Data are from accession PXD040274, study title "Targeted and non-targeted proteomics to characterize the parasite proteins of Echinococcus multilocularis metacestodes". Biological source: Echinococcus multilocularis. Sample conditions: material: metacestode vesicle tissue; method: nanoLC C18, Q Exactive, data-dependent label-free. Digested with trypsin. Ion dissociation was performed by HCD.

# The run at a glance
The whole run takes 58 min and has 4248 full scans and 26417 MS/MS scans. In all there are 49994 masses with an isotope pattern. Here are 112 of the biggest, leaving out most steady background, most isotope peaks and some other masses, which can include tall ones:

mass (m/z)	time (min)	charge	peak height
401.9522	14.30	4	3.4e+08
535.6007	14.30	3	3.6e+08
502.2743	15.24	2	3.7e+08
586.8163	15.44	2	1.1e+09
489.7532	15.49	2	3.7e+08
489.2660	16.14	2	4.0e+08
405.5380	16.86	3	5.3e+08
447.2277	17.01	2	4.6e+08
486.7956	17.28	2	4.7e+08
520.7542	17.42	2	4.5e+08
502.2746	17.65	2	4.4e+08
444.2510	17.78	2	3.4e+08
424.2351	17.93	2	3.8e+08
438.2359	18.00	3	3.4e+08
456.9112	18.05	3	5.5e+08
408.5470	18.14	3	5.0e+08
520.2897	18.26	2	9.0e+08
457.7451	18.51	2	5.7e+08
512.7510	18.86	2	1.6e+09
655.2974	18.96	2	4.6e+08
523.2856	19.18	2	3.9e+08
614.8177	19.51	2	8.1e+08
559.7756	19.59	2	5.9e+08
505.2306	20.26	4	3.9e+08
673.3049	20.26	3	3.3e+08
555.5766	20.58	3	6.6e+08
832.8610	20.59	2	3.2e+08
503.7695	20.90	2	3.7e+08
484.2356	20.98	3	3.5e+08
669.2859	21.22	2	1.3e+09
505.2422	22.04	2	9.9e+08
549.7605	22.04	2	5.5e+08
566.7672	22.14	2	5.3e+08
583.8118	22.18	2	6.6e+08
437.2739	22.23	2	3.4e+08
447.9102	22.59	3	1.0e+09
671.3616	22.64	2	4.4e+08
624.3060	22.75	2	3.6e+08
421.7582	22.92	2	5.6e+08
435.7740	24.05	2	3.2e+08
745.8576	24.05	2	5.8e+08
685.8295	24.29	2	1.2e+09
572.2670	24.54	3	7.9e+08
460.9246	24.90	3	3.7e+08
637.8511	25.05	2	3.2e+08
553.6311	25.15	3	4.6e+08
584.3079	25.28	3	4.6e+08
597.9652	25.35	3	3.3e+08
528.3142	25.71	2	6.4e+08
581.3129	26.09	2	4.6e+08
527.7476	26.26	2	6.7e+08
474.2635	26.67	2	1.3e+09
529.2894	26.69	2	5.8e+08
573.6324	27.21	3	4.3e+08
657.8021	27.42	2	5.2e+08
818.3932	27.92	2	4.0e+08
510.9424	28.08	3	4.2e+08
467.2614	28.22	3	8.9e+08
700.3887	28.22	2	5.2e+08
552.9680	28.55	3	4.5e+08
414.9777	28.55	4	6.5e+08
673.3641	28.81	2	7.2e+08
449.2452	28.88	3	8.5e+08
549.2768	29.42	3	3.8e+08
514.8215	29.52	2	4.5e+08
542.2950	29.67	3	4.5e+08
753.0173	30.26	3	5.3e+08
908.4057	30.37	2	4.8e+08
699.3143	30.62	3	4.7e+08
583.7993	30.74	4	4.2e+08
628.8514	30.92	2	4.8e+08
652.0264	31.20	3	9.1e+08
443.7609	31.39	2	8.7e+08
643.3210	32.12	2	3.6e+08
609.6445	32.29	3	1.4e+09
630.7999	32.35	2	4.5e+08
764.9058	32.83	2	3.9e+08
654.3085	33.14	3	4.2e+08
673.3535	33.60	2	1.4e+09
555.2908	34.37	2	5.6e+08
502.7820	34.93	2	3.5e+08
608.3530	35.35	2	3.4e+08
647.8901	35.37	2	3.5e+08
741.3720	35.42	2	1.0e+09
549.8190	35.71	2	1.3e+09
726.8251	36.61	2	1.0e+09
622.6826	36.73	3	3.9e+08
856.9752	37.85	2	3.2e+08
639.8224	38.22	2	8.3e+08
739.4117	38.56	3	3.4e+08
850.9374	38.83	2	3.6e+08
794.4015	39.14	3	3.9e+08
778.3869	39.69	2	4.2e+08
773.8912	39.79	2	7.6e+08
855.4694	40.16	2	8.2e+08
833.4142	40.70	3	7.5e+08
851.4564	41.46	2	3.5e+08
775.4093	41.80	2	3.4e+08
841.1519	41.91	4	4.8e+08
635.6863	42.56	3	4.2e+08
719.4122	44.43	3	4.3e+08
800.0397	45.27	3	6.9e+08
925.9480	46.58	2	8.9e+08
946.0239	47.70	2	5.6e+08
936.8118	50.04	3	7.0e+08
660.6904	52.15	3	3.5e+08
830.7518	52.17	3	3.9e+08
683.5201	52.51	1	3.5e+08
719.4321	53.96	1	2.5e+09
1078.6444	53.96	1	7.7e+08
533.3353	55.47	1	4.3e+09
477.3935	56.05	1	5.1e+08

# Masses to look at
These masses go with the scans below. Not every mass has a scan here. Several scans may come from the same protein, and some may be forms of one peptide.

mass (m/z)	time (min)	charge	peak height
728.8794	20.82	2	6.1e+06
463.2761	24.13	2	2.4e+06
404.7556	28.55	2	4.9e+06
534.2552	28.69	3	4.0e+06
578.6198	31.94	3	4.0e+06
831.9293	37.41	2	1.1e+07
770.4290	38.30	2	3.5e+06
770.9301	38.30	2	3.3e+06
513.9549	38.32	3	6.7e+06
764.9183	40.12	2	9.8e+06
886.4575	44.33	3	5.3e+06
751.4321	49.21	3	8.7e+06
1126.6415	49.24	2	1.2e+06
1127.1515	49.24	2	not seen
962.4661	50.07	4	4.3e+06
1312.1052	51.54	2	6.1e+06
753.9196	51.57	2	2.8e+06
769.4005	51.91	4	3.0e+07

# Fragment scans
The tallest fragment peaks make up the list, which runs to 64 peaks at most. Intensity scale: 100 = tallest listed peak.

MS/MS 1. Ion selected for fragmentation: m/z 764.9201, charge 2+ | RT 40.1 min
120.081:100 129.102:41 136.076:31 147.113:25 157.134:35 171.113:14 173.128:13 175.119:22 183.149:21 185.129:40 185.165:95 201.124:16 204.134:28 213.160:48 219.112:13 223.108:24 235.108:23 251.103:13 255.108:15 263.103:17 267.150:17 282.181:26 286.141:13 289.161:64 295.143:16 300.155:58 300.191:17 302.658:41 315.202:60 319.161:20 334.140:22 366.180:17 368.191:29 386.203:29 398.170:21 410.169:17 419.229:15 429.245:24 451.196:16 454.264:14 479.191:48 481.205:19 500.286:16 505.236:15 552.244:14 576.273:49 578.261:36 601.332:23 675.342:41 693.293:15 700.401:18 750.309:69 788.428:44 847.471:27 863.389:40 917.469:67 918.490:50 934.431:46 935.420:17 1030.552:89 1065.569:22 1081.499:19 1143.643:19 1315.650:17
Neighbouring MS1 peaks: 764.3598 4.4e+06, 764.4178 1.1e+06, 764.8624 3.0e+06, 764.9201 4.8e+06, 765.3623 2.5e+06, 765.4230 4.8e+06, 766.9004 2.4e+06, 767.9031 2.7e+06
Ions assigned: y1 +R = 175.119, y2 +N = 289.161, y4 +TD = 505.236, y5 +A = 576.273, y6 +V = 675.342, y7 +L = 788.428, y8 +E = 917.469, y9 +L = 1030.552, y10 +L = 1143.643, b2 +IG = 171.113, b4 +NT = 386.203, b4-H2O = 368.191
First choice: IGNTLLELVATDNR
ID confidence: 0.99
Source protein: Leucine rich repeat containing protein 15 (EmuJ_000500600, A0A068Y3K9)
Further peaks fit a co-eluting peptide: IADFFALGDVC(cam)DGK (2+, m/z 764.36): y1 = 147.113, b2 = 185.129, y2 = 204.134, b3 = 300.155, y3 = 319.161, y4 = 479.191, y5 = 578.261, y7 = 750.309, y8 = 863.389, y9 = 934.431, y10 = 1081.499

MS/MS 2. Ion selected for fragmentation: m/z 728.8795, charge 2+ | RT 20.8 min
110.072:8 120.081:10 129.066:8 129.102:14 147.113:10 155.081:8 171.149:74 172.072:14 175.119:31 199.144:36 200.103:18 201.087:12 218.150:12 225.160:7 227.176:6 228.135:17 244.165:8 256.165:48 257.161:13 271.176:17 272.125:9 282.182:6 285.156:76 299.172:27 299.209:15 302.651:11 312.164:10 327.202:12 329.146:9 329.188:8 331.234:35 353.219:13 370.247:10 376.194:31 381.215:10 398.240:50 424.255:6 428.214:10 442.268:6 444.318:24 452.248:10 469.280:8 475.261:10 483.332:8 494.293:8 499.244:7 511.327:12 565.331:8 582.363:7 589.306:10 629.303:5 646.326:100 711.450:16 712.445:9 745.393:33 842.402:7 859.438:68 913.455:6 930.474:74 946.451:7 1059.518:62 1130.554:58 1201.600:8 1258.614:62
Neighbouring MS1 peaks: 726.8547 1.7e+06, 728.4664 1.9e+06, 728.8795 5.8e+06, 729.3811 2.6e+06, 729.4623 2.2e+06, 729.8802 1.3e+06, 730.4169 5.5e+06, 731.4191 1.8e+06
Ions assigned: y1 +R = 175.119, y4 +GGS = 376.194, y5 +V = 475.261, y6 +N = 589.306, y7 +G = 646.326, y8 +V = 745.393, y9 +N = 859.438, y10 +A = 930.474, y11 +E = 1059.518, y12 +A = 1130.554, y13 +A = 1201.600, y14 +G = 1258.614, b2 +VV = 199.144, b3 +G = 256.165, b4 +A = 327.202, b5 +A = 398.240, y7-NH3 = 629.303, y10-NH3 = 913.455, a2 = 171.149, a4 = 299.209, a5 = 370.247, internal-GA = 129.066, internal-GN = 172.072, internal-GAA = 200.103, internal-AE = 201.087, internal-VGA = 228.135, internal-AAE = 272.125, internal-ANV = 285.156, internal-VGAA = 299.172, internal-GAAE = 329.146
First choice: VVGAAEANVGNVGGSR
ID confidence: 0.99
Source protein: Leucine rich repeat containing protein 15 (EmuJ_000500600, A0A068Y3K9)

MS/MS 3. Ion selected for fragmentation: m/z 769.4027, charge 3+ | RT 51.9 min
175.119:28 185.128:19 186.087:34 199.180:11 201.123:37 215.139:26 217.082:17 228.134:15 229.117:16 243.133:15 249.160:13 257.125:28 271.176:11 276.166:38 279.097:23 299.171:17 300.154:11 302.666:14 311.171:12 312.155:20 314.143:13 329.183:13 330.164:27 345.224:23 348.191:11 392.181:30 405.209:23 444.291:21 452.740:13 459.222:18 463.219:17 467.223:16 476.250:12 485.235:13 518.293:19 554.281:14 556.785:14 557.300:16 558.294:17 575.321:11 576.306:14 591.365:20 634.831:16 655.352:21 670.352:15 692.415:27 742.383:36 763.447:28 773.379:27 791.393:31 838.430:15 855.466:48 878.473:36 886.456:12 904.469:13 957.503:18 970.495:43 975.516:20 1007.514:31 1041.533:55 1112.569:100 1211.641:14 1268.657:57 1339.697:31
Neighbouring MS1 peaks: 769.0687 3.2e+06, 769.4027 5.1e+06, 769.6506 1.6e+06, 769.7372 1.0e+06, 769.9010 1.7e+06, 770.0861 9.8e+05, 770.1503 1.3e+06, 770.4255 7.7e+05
Ions assigned: y1 +R = 175.119, y3 +GL = 345.224, y4 +V = 444.291, y5 +F = 591.365, y6 +T = 692.415, y7 +A = 763.447, y8 +D = 878.473, y9 +E = 1007.514, b2 +EL = 243.133, b3 +S = 330.164, y2-NH3 = 271.176, b3-H2O = 312.155, b5-H2O = 554.281, b8-H2O = 838.430, a2 = 215.139, internal-LEG = 300.154, internal-TFV = 348.191
First choice: ELSLEGNILTDLEDATFVGLR at M+1
ID confidence: 0.99
Source protein: Leucine rich repeat containing protein 15 (EmuJ_000500600, A0A068Y3K9)

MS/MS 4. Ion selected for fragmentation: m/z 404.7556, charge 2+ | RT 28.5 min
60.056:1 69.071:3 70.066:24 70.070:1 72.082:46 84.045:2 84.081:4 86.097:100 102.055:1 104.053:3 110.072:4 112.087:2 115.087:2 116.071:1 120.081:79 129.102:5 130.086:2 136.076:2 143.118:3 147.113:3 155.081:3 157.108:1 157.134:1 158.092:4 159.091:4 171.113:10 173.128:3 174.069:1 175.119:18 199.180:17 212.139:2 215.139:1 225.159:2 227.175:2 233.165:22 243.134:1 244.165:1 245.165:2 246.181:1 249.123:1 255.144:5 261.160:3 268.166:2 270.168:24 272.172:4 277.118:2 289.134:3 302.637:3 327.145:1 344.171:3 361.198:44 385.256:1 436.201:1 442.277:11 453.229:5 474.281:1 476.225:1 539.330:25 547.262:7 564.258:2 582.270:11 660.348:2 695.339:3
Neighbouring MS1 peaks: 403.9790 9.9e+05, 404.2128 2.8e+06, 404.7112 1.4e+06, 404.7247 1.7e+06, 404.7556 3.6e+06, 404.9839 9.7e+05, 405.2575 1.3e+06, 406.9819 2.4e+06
Ions assigned: y1 +R = 175.119, y2 +P = 272.172, y3 +L = 385.256, y4 +G = 442.277, y5 +P = 539.330, y5^2 = 270.168, b2 +LG = 171.113, y1-H2O = 157.108, y1-NH3 = 158.092, y2-NH3 = 255.144, a2 = 143.118, internal-PG = 155.081, internal-PGL = 268.166, Imm-P = 70.066, Imm-V = 72.082, Imm-L/I = 86.097, Imm-R-NH3 = 112.087
First choice: LGVPGLPR
ID confidence: 0.99
Source protein: Leucine rich repeat containing protein 15 (EmuJ_000500600, A0A068Y3K9)

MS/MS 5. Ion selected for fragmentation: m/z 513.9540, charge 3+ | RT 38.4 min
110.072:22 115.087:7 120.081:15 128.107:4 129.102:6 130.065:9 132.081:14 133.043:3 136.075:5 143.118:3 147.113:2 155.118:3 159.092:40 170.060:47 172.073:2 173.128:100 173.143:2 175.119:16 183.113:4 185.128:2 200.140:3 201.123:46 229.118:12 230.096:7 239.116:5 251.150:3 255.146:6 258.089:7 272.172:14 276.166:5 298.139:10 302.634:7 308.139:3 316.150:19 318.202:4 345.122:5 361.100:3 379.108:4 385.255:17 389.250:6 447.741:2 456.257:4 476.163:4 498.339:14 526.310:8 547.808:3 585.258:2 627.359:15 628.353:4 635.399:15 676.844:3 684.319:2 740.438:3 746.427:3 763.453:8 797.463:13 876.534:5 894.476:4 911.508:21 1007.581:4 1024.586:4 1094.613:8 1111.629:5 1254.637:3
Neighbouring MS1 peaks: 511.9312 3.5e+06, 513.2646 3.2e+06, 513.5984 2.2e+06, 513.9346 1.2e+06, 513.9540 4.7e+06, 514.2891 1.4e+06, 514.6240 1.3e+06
Ions assigned: y1 +R = 175.119, y2 +T = 276.166, y3 +L = 389.250, y4 +H = 526.310, y5 +T = 627.359, y6 +L = 740.438, y7 +G = 797.463, y8 +N = 911.508, y8^2 = 456.257, y9 +L = 1024.586, y10 +S = 1111.629, b2 +SL = 201.123, b3 +D = 316.150, y4-NH3^2 = 255.146, y8-NH3 = 894.476, y8-NH3^2 = 447.741, y10-NH3^2 = 547.808, b2-H2O = 183.113, b3-H2O = 298.139, a2 = 173.128, internal-NG = 172.073, internal-LD = 229.118, internal-TH = 239.116, internal-HL = 251.150, Imm-H = 110.072
First choice: SLDLSLNGLTHLTR
ID confidence: 0.99
Source protein: Leucine rich repeat containing protein 15 (EmuJ_000500600, A0A068Y3K9)
Further peaks fit a co-eluting peptide: WPC(cam)SMLQHILPR (3+, m/z 513.26): y2 = 272.172, y3 = 385.255, y4 = 498.339, y5 = 635.399, y6 = 763.453, y8 = 1007.581, y9 = 1094.613, y10 = 1254.637

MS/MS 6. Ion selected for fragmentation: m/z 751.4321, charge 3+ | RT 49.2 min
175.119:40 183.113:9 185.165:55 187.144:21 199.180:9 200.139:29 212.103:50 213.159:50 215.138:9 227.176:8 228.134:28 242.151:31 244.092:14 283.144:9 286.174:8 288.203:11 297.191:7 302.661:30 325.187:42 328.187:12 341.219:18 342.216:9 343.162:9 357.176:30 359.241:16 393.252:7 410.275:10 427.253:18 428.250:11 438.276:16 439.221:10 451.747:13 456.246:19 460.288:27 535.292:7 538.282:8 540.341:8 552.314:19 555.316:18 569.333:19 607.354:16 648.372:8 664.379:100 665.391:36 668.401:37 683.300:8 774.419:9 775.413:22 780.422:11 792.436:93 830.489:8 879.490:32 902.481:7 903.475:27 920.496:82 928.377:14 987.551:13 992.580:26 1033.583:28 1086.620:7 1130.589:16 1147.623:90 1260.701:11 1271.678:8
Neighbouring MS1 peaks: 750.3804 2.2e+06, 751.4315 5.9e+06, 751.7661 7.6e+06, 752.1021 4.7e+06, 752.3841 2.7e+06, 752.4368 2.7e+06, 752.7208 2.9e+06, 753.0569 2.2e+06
Ions assigned: y1 +R = 175.119, y2 +L = 288.203, y3 +A = 359.241, y4 +T = 460.288, y5 +F = 607.354, y6 +G = 664.379, y7 +Q = 792.436, y8 +Q = 920.496, y9 +L = 1033.583, y10 +N = 1147.623, y11 +I = 1260.701, b2 +LV = 213.159, b5 +LQD = 569.333, b6 +V = 668.401, b8 +PN = 879.490, b9 +L = 992.580, y3-NH3 = 342.216, y7-H2O = 774.419, y7-NH3 = 775.413, y8-H2O = 902.481, y8-NH3 = 903.475, y8-H2O^2 = 451.747, y10-NH3 = 1130.589, a2 = 185.165, internal-LI-CO = 199.180, internal-NL-CO = 200.139, internal-PN = 212.103, internal-LI = 227.176, internal-NL = 228.134, internal-LQ = 242.151, internal-QD = 244.092, internal-TAL = 286.174, internal-PNL = 325.187, internal-VLQ = 341.219, internal-QDV = 343.162, internal-LQD = 357.176, internal-VLQD = 456.246, internal-PNLIN = 552.314
First choice: LVLQDVPNLINLQQGFTALR
ID confidence: 0.99
Source protein: Leucine rich repeat containing protein 15 (EmuJ_000500600, A0A068Y3K9)

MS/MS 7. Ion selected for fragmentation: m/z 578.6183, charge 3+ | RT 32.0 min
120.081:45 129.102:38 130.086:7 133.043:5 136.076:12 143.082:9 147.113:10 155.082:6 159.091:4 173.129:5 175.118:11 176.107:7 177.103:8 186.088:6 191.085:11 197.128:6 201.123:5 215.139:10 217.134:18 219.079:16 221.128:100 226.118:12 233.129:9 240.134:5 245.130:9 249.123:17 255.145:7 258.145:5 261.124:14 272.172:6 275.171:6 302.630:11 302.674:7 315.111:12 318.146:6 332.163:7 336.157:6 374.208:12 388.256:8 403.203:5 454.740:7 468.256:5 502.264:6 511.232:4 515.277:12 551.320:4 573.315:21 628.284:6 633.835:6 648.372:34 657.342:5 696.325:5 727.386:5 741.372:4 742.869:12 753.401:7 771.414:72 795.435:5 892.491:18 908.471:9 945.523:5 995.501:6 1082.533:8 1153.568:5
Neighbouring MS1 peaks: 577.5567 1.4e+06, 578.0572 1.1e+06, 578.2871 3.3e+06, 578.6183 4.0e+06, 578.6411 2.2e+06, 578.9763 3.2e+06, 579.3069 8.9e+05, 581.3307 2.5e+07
Ions assigned: y1 +R = 175.118, y2 +P = 272.172, y5 +PGF = 573.315, y7 +PT = 771.414, y8 +H = 908.471, y8^2 = 454.740, y9 +S = 995.501, y10 +S = 1082.533, y11 +A = 1153.568, y12^2 +L = 633.835, y14^2 +SM = 742.869, b2 +TF = 249.123, b3 +S = 336.157, y2-NH3 = 255.145, y6-NH3 = 657.342, y7-H2O = 753.401, b3-H2O = 318.146, a2 = 221.128, internal-PG = 155.082, internal-SM-CO = 191.085, internal-SM = 219.079, internal-ML = 245.130, internal-SML = 332.163, internal-SMLA = 403.203, Imm-F = 120.081
First choice: TFSMLASSHPTPGFPR at M+1
ID confidence: 0.90
Source protein: Leucine rich repeat containing protein 15 (EmuJ_000500600, A0A068Y3K9)

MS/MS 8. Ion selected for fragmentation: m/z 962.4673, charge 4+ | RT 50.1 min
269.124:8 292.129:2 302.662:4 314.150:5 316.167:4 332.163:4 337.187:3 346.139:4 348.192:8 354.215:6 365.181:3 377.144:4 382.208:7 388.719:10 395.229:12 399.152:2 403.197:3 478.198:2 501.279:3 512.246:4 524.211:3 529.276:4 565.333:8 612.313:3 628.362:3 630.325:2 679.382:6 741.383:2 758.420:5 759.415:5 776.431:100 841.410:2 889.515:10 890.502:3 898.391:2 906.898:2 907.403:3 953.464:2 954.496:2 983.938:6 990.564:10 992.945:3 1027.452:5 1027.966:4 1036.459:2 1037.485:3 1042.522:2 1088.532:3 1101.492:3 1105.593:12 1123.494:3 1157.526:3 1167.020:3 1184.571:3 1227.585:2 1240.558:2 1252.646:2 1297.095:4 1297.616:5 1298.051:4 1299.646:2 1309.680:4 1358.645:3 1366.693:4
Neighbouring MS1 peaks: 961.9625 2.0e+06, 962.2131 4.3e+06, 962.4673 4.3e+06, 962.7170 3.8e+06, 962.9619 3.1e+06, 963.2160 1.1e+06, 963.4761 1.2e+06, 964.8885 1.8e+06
Ions assigned: y3 +FTK = 395.229, y5 +GL = 565.333, y6 +N = 679.382, y7 +P = 776.431, y7^2 = 388.719, y8 +L = 889.515, y9 +T = 990.564, y10 +D = 1105.593, y12 +GF = 1309.680, y13 +G = 1366.693, b3 +LFS = 348.192, b24^2 = 1297.095, y7-H2O = 758.420, b18-H2O^2 = 1027.966, b21-H2O^2 = 1157.526, internal-PNG = 269.124, internal-FSP-H2O = 314.150, internal-PFA = 316.167, internal-FSP = 332.163, internal-GGFD = 377.144, internal-LPNG = 382.208, internal-SPFA = 403.197, internal-PNGLF = 529.276, internal-PNGLFT = 630.325
First choice: LFSPFASSLTHLWMSHDDSATFGGFDTLPNGLFTK at M+2
ID confidence: 0.90
Source protein: Leucine rich repeat containing protein 15 (EmuJ_000500600, A0A068Y3K9)

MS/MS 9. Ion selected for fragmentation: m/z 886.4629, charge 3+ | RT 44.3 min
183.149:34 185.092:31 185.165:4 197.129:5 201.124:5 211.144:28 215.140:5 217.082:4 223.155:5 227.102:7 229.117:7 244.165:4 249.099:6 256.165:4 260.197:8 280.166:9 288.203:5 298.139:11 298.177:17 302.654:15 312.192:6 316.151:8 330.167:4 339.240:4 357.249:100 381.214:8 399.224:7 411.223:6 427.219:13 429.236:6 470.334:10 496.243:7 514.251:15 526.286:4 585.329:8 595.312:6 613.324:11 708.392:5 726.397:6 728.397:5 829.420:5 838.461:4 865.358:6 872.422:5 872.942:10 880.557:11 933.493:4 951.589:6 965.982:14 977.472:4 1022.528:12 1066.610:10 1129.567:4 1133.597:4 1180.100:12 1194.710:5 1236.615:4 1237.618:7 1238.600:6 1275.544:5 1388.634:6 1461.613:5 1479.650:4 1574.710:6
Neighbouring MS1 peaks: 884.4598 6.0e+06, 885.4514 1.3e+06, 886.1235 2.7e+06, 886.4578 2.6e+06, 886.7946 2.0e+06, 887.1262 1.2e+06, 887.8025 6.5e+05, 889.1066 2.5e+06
Ions assigned: y2 +IK = 260.197, y3 +P = 357.249, y4 +I = 470.334, y8 = 880.557, y9 +A = 951.589, y10 +D = 1066.610, y11 +K = 1194.710, y13^2 +C(cam)T = 728.397, y15^2 +SD = 829.420, y16^2 +S = 872.942, y17^2 +W = 965.982, y18^2 +L = 1022.528, y20^2 +DV = 1129.567, y21^2 +T = 1180.100, b2 +SP = 185.092, b3 +L = 298.177, b4 +T = 399.224, b5 +D = 514.251, b6 +V = 613.324, b7 +L = 726.397, y3-H2O = 339.240, b3-H2O = 280.166, b4-H2O = 381.214, b5-H2O = 496.243, b6-H2O = 595.312, b7-H2O = 708.392, internal-PL-CO = 183.149, internal-LT-H2O = 197.129, internal-PL = 211.144, internal-LT = 215.140, internal-TD = 217.082, internal-PE = 227.102, internal-APE = 298.139, internal-PLT = 312.192, internal-TDV = 316.151, internal-LTD = 330.167, internal-PEAL = 411.223, internal-PLTD = 427.219, internal-LTDV = 429.236, internal-PLTDV = 526.286
First choice: SPLTDVLWSSDC(cam)TKDAPEALIPIK at M+1
ID confidence: 0.90
Source protein: 2-phosphoxylose phosphatase 1 (EmuJ_000391250, A0A068Y3M1)

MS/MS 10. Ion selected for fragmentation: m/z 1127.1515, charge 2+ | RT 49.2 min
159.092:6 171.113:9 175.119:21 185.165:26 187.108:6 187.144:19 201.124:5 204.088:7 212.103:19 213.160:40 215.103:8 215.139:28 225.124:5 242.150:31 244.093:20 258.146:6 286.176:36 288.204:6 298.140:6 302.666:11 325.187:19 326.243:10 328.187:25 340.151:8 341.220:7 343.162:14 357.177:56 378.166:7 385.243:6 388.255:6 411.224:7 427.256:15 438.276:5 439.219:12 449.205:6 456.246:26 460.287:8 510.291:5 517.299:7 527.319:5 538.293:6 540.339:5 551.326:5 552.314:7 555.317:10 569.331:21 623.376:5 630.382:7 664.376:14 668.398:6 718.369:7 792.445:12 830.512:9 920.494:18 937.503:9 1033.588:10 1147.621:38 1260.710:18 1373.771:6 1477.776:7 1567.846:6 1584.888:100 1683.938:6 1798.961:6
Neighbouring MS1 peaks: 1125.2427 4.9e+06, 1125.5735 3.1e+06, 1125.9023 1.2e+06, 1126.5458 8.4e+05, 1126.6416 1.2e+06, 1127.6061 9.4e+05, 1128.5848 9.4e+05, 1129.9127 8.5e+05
Ions assigned: y1 +R = 175.119, y2 +L = 288.204, y4 +TA = 460.287, y6 +GF = 664.376, y7 +Q = 792.445, y8 +Q = 920.494, y9 +L = 1033.588, y10 +N = 1147.621, y11 +I = 1260.710, y12 +L = 1373.771, y14 +PN = 1584.888, y15 +V = 1683.938, y16 +D = 1798.961, b2 +LV = 213.160, b3 +L = 326.243, b5 +QD = 569.331, b6 +V = 668.398, y14-NH3 = 1567.846, b5-H2O = 551.326, b5-NH3 = 552.314, a2 = 185.165, internal-DV-CO = 187.108, internal-PN = 212.103, internal-DV = 215.103, internal-LQ = 242.150, internal-QD = 244.093, internal-TAL = 286.176, internal-PNL = 325.187, internal-VLQ = 341.220, internal-QDV = 343.162, internal-LQD = 357.177, internal-VLQD = 456.246
First choice: LVLQDVPNLINLQQGFTALR at M+1
ID confidence: 0.90
Source protein: Leucine rich repeat containing protein 15 (EmuJ_000500600, A0A068Y3K9)

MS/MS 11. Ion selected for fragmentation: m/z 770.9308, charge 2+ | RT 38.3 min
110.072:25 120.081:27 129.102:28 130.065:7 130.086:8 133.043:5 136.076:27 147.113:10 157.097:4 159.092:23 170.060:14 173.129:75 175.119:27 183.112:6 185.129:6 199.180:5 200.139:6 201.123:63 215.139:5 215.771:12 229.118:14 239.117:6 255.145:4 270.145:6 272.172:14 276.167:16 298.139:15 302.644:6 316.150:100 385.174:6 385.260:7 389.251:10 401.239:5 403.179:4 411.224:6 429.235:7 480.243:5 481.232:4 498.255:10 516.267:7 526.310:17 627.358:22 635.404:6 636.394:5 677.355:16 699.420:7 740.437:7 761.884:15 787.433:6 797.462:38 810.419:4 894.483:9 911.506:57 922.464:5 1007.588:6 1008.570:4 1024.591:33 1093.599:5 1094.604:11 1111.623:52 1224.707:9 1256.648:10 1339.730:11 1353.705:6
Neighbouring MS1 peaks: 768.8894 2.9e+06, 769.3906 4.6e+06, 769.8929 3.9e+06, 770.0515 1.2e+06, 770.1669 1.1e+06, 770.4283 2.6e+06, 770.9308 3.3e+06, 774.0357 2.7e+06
Ions assigned: y1 +R = 175.119, y2 +T = 276.167, y3 +L = 389.251, y4 +H = 526.310, y5 +T = 627.358, y6 +L = 740.437, y7 +G = 797.462, y8 +N = 911.506, y9 +L = 1024.591, y10 +S = 1111.623, y11 +L = 1224.707, y12 +D = 1339.730, b2 +SL = 201.123, b3 +D = 316.150, b4 +L = 429.235, b5 +S = 516.267, y8-NH3 = 894.483, y10-NH3 = 1094.604, b2-H2O = 183.112, b3-H2O = 298.139, b4-H2O = 411.224, b5-H2O = 498.255, a2 = 173.129, a4 = 401.239, internal-LT = 215.139, internal-LD = 229.118, Imm-H = 110.072
First choice: SLDLSLNGLTHLTR at M+1
ID confidence: 0.99
Source protein: Leucine rich repeat containing protein 15 (EmuJ_000500600, A0A068Y3K9)

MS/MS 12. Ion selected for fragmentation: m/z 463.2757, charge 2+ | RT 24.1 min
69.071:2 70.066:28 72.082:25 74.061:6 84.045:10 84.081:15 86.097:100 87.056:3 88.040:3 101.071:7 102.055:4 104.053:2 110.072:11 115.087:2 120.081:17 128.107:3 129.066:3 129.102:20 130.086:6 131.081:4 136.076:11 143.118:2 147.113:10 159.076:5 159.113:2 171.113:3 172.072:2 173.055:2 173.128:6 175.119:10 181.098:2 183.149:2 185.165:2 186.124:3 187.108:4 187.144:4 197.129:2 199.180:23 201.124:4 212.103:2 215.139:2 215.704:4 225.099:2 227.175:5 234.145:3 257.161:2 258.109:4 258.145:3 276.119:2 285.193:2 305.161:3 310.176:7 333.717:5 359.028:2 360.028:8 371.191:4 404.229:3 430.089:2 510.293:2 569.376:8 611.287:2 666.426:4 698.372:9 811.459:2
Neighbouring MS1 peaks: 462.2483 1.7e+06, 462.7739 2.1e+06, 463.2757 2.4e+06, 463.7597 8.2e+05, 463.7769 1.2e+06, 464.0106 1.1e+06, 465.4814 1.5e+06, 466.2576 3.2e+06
Ions assigned: y1 +K = 147.113, y2 +Y = 310.176, y4 +SL = 510.293, y6 +TS = 698.372, y7 +L = 811.459, b2 +IL = 227.175, y1-H2O = 129.102, y1-NH3 = 130.086, a2 = 199.180, internal-TSS-H2O = 258.109, internal-TSS = 276.119, Imm-T = 74.061, Imm-K-NH3 = 84.081, Imm-L/I = 86.097, Imm-Y = 136.076
First choice: ILTSSLYK at M+1
ID confidence: 0.70
Next best: anything else (0.30)
Source protein: Leucine rich repeat containing protein 15 (EmuJ_000500600, A0A068Y3K9), if the peptide is right

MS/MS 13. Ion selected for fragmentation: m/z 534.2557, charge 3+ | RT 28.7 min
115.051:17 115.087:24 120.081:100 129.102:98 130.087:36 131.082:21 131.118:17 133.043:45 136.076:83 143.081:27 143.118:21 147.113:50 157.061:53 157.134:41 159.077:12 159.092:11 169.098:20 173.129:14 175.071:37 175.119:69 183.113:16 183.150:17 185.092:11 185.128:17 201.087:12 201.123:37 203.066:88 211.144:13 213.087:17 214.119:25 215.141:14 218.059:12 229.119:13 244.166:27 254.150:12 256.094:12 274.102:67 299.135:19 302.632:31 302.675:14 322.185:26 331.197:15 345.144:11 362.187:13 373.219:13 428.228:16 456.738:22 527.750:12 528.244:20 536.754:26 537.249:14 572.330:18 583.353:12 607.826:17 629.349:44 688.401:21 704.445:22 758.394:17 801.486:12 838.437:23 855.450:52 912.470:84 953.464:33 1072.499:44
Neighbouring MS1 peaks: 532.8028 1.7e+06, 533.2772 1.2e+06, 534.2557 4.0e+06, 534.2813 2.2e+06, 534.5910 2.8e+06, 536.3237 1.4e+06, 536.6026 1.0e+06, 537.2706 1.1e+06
Ions assigned: y1 +R = 175.119, y2 +F = 322.185, y4 +HL = 572.330, y5 +G = 629.349, y6 +E = 758.394, y7 +P = 855.450, y7^2 = 428.228, y8 +G = 912.470, y8^2 = 456.738, y9 +C(cam) = 1072.499, y9^2 = 536.754, b2 +SD = 203.066, b3 +A = 274.102, b4 +A = 345.144, y9-H2O^2 = 527.750, b3-H2O = 256.094, a2 = 175.071, internal-AA-CO = 115.087, internal-AA = 143.081, internal-AL-CO = 157.134, internal-AL = 185.128, internal-AAA = 214.119, internal-C(cam)G = 218.059, Imm-F = 120.081, Imm-C(cam) = 133.043
First choice: SDAAALC(cam)GPEGHLFR
ID confidence: 0.99
Source protein: Leucine rich repeat containing protein 15 (EmuJ_000500600, A0A068Y3K9)

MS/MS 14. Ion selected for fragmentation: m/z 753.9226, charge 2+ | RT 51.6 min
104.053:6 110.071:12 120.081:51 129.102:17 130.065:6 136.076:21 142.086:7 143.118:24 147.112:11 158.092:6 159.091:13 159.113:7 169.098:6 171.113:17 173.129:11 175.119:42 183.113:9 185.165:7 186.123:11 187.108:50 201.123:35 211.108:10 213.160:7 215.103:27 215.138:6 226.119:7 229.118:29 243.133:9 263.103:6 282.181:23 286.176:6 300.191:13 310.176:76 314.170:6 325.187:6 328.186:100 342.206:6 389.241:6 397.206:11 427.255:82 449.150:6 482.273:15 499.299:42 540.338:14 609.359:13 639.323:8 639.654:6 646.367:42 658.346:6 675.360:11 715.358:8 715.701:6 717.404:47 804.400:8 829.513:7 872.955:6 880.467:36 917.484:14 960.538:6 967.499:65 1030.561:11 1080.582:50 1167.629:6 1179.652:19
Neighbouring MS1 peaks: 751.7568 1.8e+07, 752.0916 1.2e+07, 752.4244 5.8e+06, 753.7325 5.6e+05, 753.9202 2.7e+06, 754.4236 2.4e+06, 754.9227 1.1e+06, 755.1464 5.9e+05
Ions assigned: y1 +R = 175.119, y5 = 499.299, y6 +F = 646.367, y7 +A = 717.404, y8 +Y = 880.467, y9 +S = 967.499, y10 +L = 1080.582, y11 +V = 1179.652, b1 +(ac)-V = 142.086, b2 +S = 229.118, b3 +V = 328.186, b4 +V = 427.255, b5 +L = 540.338, y1-NH3 = 158.092, y5-NH3 = 482.273, b2-H2O = 211.108, b3-H2O = 310.176, b6-H2O = 609.359, a2 = 201.123, a3 = 300.191, internal-AV-CO = 143.118, internal-SV-CO = 159.113, internal-SV-H2O = 169.098, internal-AV = 171.113, internal-VL-CO = 185.165, internal-SV = 187.108, internal-VL = 213.160, internal-PGA = 226.119, internal-SVV = 286.176, internal-PGAV = 325.187, Imm-F = 120.081, Imm-Y = 136.076
First choice: (ac)-VSVVLSYAFPGAVR
ID confidence: 0.99
Source protein: 2-phosphoxylose phosphatase 1 (EmuJ_000391250, A0A068Y3M1)

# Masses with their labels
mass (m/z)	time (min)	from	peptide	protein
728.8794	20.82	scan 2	VVGAAEANVGNVGGSR	Leucine rich repeat containing protein 15 (A0A068Y3K9)
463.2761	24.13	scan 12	ILTSSLYK at M+1 (uncertain)	Leucine rich repeat containing protein 15 (A0A068Y3K9), if the peptide is right
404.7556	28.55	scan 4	LGVPGLPR	Leucine rich repeat containing protein 15 (A0A068Y3K9)
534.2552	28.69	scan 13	SDAAALC(cam)GPEGHLFR	Leucine rich repeat containing protein 15 (A0A068Y3K9)
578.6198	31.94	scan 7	TFSMLASSHPTPGFPR at M+1	Leucine rich repeat containing protein 15 (A0A068Y3K9)
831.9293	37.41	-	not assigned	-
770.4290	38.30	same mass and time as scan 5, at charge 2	SLDLSLNGLTHLTR	Leucine rich repeat containing protein 15 (A0A068Y3K9)
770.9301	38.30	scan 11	SLDLSLNGLTHLTR at M+1	Leucine rich repeat containing protein 15 (A0A068Y3K9)
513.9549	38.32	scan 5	SLDLSLNGLTHLTR	Leucine rich repeat containing protein 15 (A0A068Y3K9)
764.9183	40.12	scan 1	IGNTLLELVATDNR	Leucine rich repeat containing protein 15 (A0A068Y3K9)
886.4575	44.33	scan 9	SPLTDVLWSSDC(cam)TKDAPEALIPIK at M+1	2-phosphoxylose phosphatase 1 (A0A068Y3M1)
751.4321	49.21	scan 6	LVLQDVPNLINLQQGFTALR	Leucine rich repeat containing protein 15 (A0A068Y3K9)
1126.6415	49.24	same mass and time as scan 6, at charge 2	LVLQDVPNLINLQQGFTALR	Leucine rich repeat containing protein 15 (A0A068Y3K9)
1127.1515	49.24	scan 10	LVLQDVPNLINLQQGFTALR at M+1	Leucine rich repeat containing protein 15 (A0A068Y3K9)
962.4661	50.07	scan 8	LFSPFASSLTHLWMSHDDSATFGGFDTLPNGLFTK at M+2	Leucine rich repeat containing protein 15 (A0A068Y3K9)
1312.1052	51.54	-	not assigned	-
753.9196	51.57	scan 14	(ac)-VSVVLSYAFPGAVR	2-phosphoxylose phosphatase 1 (A0A068Y3M1)
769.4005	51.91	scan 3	ELSLEGNILTDLEDATFVGLR at M+1	Leucine rich repeat containing protein 15 (A0A068Y3K9)

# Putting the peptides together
- Scans 1, 2, 3, 4, 5, 6, 7, 8, 10, 11 and 13: 9 peptides of Leucine rich repeat containing protein 15 (EmuJ_000500600, A0A068Y3K9). These scans cover residues 62-81, 137-150, 193-213, 232-266, 344-357, 359-374, 446-460, 503-510 and 561-576 of its 738 residues. Scan 12 may belong here too.
- Scans 9 and 14: 2 peptides of 2-phosphoxylose phosphatase 1 (EmuJ_000391250, A0A068Y3M1). These scans cover residues 2-15 and 47-70 of its 466 residues.